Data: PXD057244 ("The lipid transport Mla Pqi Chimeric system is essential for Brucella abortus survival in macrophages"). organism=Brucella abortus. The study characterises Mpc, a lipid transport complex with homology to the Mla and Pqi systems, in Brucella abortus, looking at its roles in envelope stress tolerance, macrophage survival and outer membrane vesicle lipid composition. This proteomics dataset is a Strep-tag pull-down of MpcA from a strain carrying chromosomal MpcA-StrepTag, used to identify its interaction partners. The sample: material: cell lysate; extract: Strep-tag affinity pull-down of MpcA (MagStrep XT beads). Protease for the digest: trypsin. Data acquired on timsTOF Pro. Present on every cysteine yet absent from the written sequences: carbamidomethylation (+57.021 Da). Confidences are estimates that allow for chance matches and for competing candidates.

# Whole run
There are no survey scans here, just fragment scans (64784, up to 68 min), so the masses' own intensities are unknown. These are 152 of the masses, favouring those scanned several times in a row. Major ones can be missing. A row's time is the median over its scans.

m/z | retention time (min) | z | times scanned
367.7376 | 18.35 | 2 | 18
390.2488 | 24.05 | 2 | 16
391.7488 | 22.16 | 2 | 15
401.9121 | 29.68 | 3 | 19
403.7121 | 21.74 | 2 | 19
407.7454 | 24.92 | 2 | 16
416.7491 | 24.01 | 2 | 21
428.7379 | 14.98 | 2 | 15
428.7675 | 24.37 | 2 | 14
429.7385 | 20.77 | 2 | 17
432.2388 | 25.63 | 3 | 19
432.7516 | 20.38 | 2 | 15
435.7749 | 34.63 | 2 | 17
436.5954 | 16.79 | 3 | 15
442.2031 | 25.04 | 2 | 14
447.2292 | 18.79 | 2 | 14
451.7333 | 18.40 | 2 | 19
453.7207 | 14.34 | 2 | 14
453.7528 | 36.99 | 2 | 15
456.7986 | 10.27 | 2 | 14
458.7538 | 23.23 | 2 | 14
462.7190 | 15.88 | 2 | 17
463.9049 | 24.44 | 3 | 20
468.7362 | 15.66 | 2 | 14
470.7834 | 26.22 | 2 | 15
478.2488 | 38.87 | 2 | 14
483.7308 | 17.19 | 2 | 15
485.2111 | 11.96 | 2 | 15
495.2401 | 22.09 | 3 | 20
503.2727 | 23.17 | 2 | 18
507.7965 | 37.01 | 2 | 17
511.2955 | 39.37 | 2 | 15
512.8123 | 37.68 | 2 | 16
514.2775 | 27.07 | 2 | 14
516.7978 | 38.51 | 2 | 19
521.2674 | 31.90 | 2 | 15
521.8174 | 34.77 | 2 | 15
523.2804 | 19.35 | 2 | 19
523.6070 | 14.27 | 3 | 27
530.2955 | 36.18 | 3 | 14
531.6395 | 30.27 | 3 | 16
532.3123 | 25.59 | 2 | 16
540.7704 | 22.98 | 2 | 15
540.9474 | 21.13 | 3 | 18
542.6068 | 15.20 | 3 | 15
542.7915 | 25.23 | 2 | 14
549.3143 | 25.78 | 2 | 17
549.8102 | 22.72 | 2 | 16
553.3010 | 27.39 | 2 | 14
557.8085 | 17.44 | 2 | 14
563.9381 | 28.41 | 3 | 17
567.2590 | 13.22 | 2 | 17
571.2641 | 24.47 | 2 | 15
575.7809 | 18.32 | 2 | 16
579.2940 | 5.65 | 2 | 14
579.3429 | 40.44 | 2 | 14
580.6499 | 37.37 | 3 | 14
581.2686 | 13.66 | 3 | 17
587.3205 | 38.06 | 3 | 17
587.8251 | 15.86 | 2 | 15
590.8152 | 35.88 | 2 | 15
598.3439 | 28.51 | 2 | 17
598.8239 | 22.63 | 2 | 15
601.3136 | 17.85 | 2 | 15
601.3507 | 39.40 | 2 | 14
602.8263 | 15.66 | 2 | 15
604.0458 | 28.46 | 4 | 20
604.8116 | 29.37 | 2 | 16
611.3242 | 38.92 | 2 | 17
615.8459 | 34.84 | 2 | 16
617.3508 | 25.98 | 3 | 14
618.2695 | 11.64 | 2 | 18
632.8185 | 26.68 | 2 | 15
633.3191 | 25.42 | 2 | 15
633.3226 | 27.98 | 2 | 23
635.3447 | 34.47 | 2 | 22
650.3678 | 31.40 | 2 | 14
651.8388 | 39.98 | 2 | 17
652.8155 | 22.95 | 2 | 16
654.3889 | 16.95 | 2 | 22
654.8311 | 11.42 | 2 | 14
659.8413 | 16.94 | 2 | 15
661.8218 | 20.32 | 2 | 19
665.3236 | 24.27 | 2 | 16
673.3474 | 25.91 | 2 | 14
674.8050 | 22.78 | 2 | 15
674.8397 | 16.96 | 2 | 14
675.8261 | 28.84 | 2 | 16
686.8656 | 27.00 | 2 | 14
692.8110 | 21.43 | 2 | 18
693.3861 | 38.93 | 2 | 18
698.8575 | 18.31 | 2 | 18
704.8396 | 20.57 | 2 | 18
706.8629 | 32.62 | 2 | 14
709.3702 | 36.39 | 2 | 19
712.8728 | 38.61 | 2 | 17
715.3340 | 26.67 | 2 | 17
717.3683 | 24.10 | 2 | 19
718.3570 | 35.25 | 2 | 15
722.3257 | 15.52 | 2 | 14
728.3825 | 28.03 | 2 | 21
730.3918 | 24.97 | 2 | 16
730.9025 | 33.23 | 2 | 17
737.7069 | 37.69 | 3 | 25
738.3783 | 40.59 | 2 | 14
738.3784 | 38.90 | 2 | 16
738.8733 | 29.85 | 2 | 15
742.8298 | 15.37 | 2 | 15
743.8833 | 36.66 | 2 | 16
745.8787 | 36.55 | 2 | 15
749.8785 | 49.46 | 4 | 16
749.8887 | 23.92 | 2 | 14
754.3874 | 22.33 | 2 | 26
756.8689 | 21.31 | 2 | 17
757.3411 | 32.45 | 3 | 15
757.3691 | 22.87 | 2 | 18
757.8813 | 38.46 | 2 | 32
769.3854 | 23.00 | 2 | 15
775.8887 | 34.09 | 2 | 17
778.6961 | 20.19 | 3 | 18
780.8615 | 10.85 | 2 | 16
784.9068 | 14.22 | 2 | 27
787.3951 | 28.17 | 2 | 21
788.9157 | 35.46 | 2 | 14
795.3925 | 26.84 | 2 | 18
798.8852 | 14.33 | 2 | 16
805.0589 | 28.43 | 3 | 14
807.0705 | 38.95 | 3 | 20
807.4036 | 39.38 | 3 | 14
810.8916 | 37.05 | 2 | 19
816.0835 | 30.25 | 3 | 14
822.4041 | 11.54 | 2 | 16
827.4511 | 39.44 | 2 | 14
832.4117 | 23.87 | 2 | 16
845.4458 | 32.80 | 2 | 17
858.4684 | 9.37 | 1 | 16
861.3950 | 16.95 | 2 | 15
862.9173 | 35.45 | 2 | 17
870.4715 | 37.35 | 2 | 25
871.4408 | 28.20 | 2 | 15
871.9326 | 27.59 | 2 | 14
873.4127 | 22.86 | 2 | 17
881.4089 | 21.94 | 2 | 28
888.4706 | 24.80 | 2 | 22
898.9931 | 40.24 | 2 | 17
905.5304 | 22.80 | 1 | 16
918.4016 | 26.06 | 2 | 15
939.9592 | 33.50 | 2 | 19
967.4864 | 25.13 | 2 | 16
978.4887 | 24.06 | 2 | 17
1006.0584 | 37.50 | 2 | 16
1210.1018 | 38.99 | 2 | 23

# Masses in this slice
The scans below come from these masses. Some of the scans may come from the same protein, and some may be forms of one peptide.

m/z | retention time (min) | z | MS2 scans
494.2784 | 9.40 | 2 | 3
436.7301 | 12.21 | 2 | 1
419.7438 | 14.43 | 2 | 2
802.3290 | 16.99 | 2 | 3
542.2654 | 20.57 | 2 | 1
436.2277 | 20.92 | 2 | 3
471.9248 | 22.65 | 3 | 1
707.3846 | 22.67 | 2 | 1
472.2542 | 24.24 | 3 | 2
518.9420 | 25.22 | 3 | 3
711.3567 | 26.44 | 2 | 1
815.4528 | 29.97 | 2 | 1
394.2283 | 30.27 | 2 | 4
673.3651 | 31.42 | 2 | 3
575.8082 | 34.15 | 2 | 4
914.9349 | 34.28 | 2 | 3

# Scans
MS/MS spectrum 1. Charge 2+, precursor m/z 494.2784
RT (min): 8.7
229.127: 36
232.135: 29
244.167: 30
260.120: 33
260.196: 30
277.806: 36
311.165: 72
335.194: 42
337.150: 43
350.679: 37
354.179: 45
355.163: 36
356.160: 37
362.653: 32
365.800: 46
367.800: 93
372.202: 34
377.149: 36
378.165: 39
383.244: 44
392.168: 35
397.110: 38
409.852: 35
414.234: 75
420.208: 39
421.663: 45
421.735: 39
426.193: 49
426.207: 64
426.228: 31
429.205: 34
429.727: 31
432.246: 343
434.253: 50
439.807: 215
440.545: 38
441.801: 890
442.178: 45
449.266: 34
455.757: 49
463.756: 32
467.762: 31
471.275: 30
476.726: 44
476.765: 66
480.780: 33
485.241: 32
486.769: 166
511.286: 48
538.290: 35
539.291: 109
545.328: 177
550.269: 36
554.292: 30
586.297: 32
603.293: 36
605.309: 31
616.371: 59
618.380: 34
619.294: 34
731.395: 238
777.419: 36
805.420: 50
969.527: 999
Identified fragments: 335.194 y3; 432.246 y4; 545.328 y5; 616.371 y6; 731.395 y7; 414.234 y4-H2O; 421.735 y8-NH3++; 354.179 b3-H2O; 355.163 b3-NH3
ID: QKDAIPSTK
Assignment confidence: 99%
From: Imidazoleglycerol-phosphate dehydratase (hisB, Q57AH7)

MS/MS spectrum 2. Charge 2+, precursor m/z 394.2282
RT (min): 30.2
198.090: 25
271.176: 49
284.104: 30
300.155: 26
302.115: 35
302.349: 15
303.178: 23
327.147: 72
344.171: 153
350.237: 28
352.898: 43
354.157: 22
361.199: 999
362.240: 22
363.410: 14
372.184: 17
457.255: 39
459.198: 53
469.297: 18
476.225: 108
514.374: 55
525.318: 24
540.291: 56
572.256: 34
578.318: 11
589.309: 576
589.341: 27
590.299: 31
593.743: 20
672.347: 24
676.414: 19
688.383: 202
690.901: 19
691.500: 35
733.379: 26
Identified fragments: nothing assigned
ID: no peptide assigned

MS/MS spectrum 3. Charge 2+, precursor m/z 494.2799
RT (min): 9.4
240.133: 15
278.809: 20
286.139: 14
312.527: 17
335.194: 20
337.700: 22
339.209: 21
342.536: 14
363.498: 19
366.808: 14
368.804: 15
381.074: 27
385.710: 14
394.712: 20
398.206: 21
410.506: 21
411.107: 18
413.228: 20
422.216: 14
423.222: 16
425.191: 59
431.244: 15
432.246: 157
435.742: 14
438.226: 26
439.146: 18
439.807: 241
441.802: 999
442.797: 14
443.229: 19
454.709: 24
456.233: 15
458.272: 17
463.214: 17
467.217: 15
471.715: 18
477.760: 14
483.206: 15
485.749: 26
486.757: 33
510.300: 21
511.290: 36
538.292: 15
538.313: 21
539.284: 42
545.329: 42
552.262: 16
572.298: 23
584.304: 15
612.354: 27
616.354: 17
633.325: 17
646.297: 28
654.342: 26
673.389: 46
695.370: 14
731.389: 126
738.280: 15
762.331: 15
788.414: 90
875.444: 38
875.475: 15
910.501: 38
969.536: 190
The same precursor as scan 1. Recurring here: that scan's y3, y4, y5 and y7.
Identified fragments: 335.194 y3; 432.246 y4; 545.329 y5; 731.389 y7; 443.229 b4; 240.133 b2-NH3; 538.292 b5-H2O; 539.284 b5-NH3
ID: QKDAIPSTK
Assignment confidence: 90%
From: Imidazoleglycerol-phosphate dehydratase (hisB, Q57AH7)

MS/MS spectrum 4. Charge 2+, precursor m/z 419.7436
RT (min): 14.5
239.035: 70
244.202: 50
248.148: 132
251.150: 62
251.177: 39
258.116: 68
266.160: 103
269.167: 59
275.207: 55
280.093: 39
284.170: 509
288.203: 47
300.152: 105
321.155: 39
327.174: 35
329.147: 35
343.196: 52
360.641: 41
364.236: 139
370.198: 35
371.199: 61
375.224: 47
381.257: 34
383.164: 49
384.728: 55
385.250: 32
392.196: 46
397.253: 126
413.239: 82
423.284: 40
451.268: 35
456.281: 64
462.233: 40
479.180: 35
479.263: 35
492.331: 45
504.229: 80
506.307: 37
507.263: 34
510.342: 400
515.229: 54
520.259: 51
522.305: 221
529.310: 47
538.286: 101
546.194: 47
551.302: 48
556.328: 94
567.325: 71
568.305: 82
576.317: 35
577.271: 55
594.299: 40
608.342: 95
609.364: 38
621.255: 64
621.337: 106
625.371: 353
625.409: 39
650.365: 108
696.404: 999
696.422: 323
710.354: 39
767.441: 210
Identified fragments: 284.170 y2; 397.253 y3; 510.342 y4; 625.371 y5; 696.404 y6; 767.441 y7; 329.147 b4; 266.160 y2-H2O; 492.331 y4-H2O; 608.342 y5-NH3; 375.224 y7-H2O++; 251.150 int LH; 364.236 int ILH; 413.239 int ADIL; 479.263 int DILH
ID: AAADILHK
Assignment confidence: 99%
From: Universal stress protein (BruAb1_1942, Q57AT6)

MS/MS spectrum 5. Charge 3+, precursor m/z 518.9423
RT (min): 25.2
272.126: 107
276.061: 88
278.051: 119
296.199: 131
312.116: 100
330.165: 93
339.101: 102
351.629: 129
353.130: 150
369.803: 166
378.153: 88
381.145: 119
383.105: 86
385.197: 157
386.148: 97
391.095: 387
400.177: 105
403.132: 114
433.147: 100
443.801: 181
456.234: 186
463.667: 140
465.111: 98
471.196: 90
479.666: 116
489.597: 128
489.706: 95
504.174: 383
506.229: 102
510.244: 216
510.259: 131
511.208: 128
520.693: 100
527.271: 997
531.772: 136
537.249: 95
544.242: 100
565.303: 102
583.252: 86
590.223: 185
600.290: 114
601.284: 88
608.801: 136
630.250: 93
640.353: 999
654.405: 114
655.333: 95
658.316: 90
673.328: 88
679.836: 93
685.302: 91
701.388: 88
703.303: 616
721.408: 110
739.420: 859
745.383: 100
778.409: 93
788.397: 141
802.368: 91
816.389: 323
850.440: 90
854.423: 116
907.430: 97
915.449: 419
Identified fragments: 456.234 y4; 527.271 y5; 640.353 y6; 739.420 y7; 590.223 b5; 703.303 b6; 816.389 b7; 915.449 b8; 510.244 y5-NH3; 721.408 y7-H2O; 685.302 b6-H2O; 788.397 a7; 504.174 int DCDL
ID: AKDCDLIVIASHGR
Assignment confidence: 90%
From: Universal stress protein (BruAb1_1942, Q57AT6)

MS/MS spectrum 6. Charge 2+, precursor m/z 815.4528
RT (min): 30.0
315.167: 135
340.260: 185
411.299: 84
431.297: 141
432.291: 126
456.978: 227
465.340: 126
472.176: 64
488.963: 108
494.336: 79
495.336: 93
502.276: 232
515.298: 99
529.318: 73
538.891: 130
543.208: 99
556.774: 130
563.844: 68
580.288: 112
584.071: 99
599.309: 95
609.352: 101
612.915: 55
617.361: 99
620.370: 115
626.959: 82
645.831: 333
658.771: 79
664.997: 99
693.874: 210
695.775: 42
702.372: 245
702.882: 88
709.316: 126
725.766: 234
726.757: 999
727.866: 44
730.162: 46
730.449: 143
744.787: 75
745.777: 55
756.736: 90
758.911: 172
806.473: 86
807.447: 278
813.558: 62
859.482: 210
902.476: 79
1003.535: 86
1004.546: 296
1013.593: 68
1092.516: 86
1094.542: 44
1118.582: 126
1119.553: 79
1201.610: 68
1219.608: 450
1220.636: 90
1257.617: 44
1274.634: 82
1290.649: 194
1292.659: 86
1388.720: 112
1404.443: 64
Identified fragments: 431.297 y4; 617.361 y6; 730.449 y7; 859.482 y8; 1003.535 y10; 502.276 y10++; 1118.582 y11; 1219.608 y12; 1290.649 y13; 645.831 y13++; 702.372 y14++; 758.911 y15++; 340.260 b3; 411.299 b4; 1201.610 y12-H2O; 494.336 b5-H2O; 609.352 b6-H2O; 315.167 int ADK
ID: ILIATDGSELADKGVK
Assignment confidence: 99%
From: Universal stress protein (BruAb1_1942, Q57AT6)

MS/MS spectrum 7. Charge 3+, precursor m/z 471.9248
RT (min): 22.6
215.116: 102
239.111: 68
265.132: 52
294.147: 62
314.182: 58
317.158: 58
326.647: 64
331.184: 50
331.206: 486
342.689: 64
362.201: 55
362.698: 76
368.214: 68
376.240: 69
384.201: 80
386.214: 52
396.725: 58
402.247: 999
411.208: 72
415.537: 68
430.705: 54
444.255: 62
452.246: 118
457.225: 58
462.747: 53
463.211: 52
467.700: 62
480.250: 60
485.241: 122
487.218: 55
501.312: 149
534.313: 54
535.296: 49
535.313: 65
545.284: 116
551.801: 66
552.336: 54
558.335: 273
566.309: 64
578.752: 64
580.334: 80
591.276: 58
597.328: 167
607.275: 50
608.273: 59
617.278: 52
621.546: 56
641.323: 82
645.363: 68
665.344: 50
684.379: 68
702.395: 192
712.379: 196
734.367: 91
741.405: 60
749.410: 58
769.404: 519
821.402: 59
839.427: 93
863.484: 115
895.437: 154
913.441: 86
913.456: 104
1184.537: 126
Identified fragments: 331.206 y3; 402.247 y4; 501.312 y5; 558.335 y6; 645.363 y7; 702.395 y8; 384.201 b3; 712.379 b6; 769.404 b7; 913.456 b9; 457.225 b9++; 215.116 y2-NH3; 314.182 y3-NH3; 684.379 y8-H2O; 342.689 y8-H2O++; 580.334 b5-H2O; 895.437 b9-H2O; 741.405 a7
ID: FVHTLNGSGVAVGR
Assignment confidence: 99%
From: Serine--tRNA ligase (serS, Q57DM2)

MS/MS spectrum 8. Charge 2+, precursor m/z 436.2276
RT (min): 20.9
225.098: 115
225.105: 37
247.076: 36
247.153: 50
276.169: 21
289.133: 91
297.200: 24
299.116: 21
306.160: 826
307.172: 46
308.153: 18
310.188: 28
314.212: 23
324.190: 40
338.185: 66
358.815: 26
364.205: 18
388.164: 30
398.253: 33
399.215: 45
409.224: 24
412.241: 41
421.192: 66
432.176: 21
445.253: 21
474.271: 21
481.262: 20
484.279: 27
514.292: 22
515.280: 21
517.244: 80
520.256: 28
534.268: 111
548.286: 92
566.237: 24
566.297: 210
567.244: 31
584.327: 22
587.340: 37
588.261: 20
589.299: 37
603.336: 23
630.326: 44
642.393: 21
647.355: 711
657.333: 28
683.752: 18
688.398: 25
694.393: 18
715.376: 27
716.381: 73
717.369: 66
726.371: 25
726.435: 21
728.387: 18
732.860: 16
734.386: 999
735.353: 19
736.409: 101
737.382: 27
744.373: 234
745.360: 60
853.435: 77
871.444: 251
Identified fragments: 306.160 y2; 421.192 y3; 534.268 y4; 647.355 y5; 734.386 y6; 225.098 b2; 338.185 b3; 566.297 b5; 289.133 y2-NH3; 517.244 y4-NH3; 630.326 y5-NH3; 716.381 y6-H2O; 717.369 y6-NH3; 548.286 b5-H2O; 310.188 a3; 871.444 precursor; 247.076 int DM
ID: HSLIDMR
Assignment confidence: 99%
From: Imidazoleglycerol-phosphate dehydratase (hisB, Q57AH7)

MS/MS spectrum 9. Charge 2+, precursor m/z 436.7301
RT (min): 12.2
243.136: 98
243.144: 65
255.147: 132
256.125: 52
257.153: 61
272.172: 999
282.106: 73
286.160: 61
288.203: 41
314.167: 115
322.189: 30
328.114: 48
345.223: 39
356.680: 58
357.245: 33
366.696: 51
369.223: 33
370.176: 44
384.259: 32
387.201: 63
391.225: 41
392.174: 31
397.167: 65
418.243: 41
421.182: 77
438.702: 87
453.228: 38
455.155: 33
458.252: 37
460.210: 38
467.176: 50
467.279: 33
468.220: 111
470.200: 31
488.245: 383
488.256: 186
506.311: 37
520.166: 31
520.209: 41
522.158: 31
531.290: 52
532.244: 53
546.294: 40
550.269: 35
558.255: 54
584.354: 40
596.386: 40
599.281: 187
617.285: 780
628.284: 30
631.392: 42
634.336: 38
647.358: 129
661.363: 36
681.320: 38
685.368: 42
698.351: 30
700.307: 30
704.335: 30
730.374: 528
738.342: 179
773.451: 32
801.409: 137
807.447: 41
Identified fragments: 272.172 y2; 387.201 y3; 488.245 y4; 617.285 y5; 730.374 y6; 801.409 y7; 255.147 y2-NH3; 370.176 y3-NH3; 599.281 y5-H2O; 356.680 y6-H2O++
ID: AALETDPR
Assignment confidence: 99%
From: Imidazoleglycerol-phosphate dehydratase (hisB, Q57AH7)

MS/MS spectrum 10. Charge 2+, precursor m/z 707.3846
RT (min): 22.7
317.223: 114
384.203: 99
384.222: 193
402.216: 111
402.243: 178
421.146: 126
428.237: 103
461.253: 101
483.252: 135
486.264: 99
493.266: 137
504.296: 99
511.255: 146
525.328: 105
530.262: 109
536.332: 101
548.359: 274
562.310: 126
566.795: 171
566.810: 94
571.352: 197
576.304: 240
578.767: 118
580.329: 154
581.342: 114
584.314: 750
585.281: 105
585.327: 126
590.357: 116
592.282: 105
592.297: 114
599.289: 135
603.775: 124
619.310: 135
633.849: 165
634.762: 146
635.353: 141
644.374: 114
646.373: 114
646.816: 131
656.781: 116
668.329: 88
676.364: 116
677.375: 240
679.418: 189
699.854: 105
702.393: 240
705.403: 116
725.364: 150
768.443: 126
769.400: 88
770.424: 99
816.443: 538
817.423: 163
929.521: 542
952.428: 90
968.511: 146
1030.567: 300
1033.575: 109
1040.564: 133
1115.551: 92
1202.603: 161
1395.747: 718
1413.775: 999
The same neutral mass as scan 7, in a different charge state and at about the same time. Shared peaks include that scan's b3, b7, y4 and y8.
Identified fragments: 402.243 y4; 702.393 y8; 816.443 y9; 929.521 y10; 1030.567 y11; 584.314 y12++; 633.849 y13++; 384.203 b3; 769.400 b7; 580.329 b5-H2O
ID: FVHTLNGSGVAVGR
Assignment confidence: 99%
From: Serine--tRNA ligase (serS, Q57DM2)

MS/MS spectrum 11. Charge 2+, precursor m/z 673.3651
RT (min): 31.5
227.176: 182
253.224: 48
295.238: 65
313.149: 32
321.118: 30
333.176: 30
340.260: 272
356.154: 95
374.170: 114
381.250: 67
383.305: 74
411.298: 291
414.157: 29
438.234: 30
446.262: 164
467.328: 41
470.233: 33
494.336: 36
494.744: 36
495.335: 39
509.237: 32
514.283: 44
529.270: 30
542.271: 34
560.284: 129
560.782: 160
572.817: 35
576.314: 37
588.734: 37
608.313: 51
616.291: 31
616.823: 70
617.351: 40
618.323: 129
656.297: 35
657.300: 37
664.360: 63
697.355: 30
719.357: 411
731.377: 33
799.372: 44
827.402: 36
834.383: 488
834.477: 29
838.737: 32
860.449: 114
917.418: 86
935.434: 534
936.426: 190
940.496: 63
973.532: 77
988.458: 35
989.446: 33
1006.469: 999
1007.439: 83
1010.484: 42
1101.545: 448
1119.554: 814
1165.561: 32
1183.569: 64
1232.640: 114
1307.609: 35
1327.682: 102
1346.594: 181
Against scan 6, the neutral mass is about 284.18 Da lighter. Shared peaks include scan 6's b3 and b4. Moved by the same mass, divided by the ion's charge: scan 6's y6 to 333.176 (y3 here), y10 to 719.357 (y7 here), y12 to 935.434 (y9 here), y13 to 1006.469 (y10 here), y14++ to 560.284 (y11++ here).
Identified fragments: 333.176 y3; 446.262 y4; 719.357 y7; 834.383 y8; 935.434 y9; 1006.469 y10; 1119.554 y11; 560.284 y11++; 1232.640 y12; 616.823 y12++; 227.176 b2; 340.260 b3; 411.298 b4; 917.418 y9-H2O; 988.458 y10-H2O; 989.446 y10-NH3; 1101.545 y11-H2O; 608.313 y12-NH3++; 494.336 b5-H2O; 383.305 a4; 664.360 precursor-H2O++; 560.782 y11++ isotope
ID: ILIATDGSELADK
Assignment confidence: 99%
From: Universal stress protein (BruAb1_1942, Q57AT6)

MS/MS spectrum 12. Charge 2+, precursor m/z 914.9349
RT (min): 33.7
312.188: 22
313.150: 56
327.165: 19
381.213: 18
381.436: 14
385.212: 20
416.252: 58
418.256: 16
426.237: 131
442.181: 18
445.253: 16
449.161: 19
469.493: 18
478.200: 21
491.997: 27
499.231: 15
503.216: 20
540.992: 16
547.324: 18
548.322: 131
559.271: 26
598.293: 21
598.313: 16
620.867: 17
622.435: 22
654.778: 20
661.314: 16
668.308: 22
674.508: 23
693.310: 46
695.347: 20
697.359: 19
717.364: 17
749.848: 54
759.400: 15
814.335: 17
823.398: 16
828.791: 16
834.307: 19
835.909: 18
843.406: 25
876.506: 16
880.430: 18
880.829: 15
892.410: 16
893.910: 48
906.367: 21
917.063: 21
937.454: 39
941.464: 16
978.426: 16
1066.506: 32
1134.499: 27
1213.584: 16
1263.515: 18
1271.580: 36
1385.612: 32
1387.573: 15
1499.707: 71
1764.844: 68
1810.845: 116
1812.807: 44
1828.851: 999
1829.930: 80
Identified fragments: nothing assigned
ID: not identified

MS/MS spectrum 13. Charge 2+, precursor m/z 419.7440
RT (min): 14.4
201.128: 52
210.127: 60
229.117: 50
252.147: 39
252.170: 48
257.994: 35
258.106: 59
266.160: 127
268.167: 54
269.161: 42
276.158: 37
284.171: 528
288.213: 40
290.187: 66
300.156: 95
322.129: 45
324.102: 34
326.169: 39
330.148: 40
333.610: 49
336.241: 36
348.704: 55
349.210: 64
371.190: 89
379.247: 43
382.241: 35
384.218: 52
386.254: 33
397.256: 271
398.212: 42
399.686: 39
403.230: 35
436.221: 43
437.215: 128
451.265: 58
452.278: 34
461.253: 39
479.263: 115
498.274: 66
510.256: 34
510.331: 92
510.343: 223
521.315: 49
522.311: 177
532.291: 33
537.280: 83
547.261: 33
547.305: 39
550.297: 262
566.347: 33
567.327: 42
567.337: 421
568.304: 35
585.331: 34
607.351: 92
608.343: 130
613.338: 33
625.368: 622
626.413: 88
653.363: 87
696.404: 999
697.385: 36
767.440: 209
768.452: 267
The same precursor as scan 4 and at about the same time. Recurring here: scan 4's y2, y3, y4, y5, y6 and y7.
Identified fragments: 284.171 y2; 397.256 y3; 510.343 y4; 625.368 y5; 696.404 y6; 348.704 y6++; 767.440 y7; 384.218 y7++; 266.160 y2-H2O; 379.247 y3-H2O; 607.351 y5-H2O; 608.343 y5-NH3; 229.117 int DI; 258.106 int AAD; 300.156 int ADI; 371.190 int AADI; 479.263 int DILH
ID: AAADILHK
Assignment confidence: 99%
From: Universal stress protein (BruAb1_1942, Q57AT6)

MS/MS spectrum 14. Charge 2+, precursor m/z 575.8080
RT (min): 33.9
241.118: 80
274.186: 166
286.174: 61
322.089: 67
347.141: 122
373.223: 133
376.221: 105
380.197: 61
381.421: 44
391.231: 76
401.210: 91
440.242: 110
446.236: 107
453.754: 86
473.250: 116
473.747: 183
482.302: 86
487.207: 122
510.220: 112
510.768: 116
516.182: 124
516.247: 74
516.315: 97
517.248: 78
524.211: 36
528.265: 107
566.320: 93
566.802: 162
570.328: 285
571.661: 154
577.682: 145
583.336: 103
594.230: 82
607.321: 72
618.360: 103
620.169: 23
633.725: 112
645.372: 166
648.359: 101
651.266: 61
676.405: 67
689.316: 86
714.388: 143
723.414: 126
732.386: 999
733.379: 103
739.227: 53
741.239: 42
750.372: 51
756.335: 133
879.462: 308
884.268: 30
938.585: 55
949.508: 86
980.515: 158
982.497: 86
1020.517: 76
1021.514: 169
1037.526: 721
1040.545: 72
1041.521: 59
Identified fragments: 274.186 y2; 516.315 y4; 732.386 y6; 879.462 y7; 980.515 y8; 1037.526 y9; 714.388 y6-H2O; 1020.517 y9-NH3; 401.210 b4-H2O; 516.247 b5-H2O; 566.802 precursor-H2O++
ID: IGTFDTELVR
Assignment confidence: 99%
From: Imidazoleglycerol-phosphate dehydratase (hisB, Q57AH7)

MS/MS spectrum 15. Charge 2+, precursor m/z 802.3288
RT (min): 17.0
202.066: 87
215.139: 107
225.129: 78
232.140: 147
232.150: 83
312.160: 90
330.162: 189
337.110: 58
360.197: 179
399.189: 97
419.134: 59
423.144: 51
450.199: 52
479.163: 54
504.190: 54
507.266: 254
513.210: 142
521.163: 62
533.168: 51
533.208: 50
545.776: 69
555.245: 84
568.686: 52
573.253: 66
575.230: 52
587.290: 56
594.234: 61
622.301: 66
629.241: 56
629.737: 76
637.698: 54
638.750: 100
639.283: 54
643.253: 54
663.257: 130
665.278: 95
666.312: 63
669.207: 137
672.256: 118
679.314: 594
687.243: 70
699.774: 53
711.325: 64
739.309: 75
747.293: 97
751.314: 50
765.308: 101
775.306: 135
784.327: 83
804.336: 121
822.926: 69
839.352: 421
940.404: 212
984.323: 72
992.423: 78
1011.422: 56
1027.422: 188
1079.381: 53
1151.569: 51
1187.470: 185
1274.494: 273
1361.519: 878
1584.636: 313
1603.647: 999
Identified fragments: 232.140 y2; 360.197 y3; 507.266 y4; 622.301 y5; 679.314 y6; 839.352 y7; 940.404 y8; 1027.422 y9; 1187.470 y10; 594.234 y10++; 1274.494 y11; 1361.519 y12; 330.162 b3; 765.308 b7; 629.241 y11-NH3++; 672.256 y12-H2O++; 312.160 b3-H2O; 399.189 b4-H2O; 747.293 b7-H2O; 1079.381 b10-H2O; 215.139 a2; 1603.647 precursor; 629.737 y11-NH3++ isotope
ID: EISSCSTCGDFQGR
Assignment confidence: 99%
From: Serine--tRNA ligase (serS, Q57DM2)

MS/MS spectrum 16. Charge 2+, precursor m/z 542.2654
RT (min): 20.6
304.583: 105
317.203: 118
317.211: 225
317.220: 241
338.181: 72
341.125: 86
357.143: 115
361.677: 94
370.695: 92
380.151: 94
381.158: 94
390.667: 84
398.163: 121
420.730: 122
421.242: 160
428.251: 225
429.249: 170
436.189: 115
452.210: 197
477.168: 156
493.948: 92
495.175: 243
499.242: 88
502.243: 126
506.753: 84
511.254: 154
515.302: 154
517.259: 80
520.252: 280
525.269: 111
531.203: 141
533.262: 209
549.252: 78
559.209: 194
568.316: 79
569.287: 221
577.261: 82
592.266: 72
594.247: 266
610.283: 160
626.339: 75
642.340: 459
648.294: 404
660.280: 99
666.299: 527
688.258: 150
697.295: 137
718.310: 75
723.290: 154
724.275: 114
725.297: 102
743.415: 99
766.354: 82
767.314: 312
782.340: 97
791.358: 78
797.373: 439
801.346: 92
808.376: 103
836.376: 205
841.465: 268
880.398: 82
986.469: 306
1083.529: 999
Identified fragments: nothing assigned
ID: none found

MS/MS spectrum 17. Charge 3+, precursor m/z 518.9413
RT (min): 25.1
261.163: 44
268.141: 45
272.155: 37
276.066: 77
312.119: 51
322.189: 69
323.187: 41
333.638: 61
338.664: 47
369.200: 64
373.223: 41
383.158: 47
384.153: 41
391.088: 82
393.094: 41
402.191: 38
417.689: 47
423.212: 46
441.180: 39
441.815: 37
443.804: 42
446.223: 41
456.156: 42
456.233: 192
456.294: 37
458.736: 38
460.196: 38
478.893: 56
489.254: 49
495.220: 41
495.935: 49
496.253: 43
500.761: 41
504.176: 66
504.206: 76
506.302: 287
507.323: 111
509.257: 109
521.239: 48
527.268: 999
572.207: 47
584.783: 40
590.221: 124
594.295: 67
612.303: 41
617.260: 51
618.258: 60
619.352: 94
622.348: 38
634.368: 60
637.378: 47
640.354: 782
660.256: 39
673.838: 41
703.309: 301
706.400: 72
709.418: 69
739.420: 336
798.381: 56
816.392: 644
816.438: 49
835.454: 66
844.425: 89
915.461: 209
Same precursor as scan 5 and at about the same time. Recurring here: scan 5's b5, b6, b7, b8, y4, y5, y6 and y7.
Identified fragments: 369.200 y3; 456.233 y4; 527.268 y5; 640.354 y6; 739.420 y7; 590.221 b5; 703.309 b6; 816.392 b7; 915.461 b8; 509.257 y5-H2O; 622.348 y6-H2O; 798.381 b7-H2O; 276.066 int DC; 504.176 int DCDL
ID: AKDCDLIVIASHGR
Assignment confidence: 99%
From: Universal stress protein (BruAb1_1942, Q57AT6)

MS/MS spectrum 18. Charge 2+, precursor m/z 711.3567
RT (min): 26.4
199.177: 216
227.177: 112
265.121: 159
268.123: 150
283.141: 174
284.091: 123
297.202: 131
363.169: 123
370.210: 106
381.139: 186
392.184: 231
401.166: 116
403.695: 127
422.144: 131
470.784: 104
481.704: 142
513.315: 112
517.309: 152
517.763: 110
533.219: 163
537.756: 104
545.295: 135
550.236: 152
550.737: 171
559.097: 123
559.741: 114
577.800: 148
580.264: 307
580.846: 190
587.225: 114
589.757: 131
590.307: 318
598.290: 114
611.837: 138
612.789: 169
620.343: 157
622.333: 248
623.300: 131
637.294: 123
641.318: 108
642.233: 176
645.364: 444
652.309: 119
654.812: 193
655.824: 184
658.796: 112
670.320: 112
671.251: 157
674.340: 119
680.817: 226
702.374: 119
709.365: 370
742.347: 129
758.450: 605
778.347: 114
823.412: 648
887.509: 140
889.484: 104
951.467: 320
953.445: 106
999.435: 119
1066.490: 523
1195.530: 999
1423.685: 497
Identified fragments: nothing assigned
ID: none found

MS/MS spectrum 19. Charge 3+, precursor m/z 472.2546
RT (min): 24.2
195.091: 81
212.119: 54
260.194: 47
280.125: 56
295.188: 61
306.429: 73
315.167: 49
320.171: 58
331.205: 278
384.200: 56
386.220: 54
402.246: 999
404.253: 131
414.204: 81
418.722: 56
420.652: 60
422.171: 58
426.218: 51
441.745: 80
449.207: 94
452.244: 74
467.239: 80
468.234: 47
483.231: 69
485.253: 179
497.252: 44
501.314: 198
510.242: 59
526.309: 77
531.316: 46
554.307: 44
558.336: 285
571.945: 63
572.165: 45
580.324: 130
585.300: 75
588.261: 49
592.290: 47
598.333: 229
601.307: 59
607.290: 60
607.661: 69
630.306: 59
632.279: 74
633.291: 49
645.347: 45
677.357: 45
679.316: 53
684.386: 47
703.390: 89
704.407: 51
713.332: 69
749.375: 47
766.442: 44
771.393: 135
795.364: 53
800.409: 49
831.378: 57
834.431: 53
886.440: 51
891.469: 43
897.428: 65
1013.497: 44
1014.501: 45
Compared with scan 7, the neutral mass is about 0.99 Da heavier. The peaks in common include scan 7's b3, y3, y4, y5 and y6.
Identified fragments: 331.205 y3; 402.246 y4; 501.314 y5; 558.336 y6; 384.200 b3; 485.253 b4; 598.333 b5; 1013.497 b10; 684.386 y8-H2O; 467.239 b4-H2O; 580.324 b5-H2O; 897.428 b9-NH3; 449.207 b9-NH3++; 315.167 int SGVA; 1014.501 b10 isotope
ID: FVHTLN[+0.9840]GSGVAVGR
Assignment confidence: 90%
From: Serine--tRNA ligase (serS, Q57DM2)

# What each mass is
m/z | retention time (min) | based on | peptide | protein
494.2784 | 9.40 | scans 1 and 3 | QKDAIPSTK | hisB
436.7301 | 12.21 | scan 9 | AALETDPR | hisB
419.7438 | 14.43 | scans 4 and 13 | AAADILHK | Universal stress protein (Q57AT6)
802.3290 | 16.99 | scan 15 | EISSCSTCGDFQGR | serS
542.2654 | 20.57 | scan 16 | unknown | -
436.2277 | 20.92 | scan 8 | HSLIDMR | hisB
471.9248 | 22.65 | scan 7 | FVHTLNGSGVAVGR | serS
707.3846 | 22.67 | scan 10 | FVHTLNGSGVAVGR | serS
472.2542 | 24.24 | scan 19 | FVHTLN[+0.9840]GSGVAVGR | serS
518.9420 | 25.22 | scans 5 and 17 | AKDCDLIVIASHGR | Universal stress protein (Q57AT6)
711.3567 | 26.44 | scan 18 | unknown | -
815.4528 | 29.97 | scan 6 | ILIATDGSELADKGVK | Universal stress protein (Q57AT6)
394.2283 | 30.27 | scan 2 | unknown | -
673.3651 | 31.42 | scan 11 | ILIATDGSELADK | Universal stress protein (Q57AT6)
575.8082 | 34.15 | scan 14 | IGTFDTELVR | hisB
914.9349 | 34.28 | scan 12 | unknown | -

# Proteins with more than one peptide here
- Scans 1, 3, 8, 9 and 14: 4 peptides of Imidazoleglycerol-phosphate dehydratase (hisB, Q57AH7). These scans cover residues 51-57, 131-140 and 181-197 of its 202 residues.
- Scans 4, 5, 6, 11, 13 and 17: 4 peptides of Universal stress protein (BruAb1_1942, Q57AT6). These scans cover residues 5-20, 70-77 and 109-122 of its 149 residues.
- Scans 7, 10, 15 and 19: 2 peptides of Serine--tRNA ligase (serS, Q57DM2). These scans cover residues 349-362 and 378-391 of its 427 residues.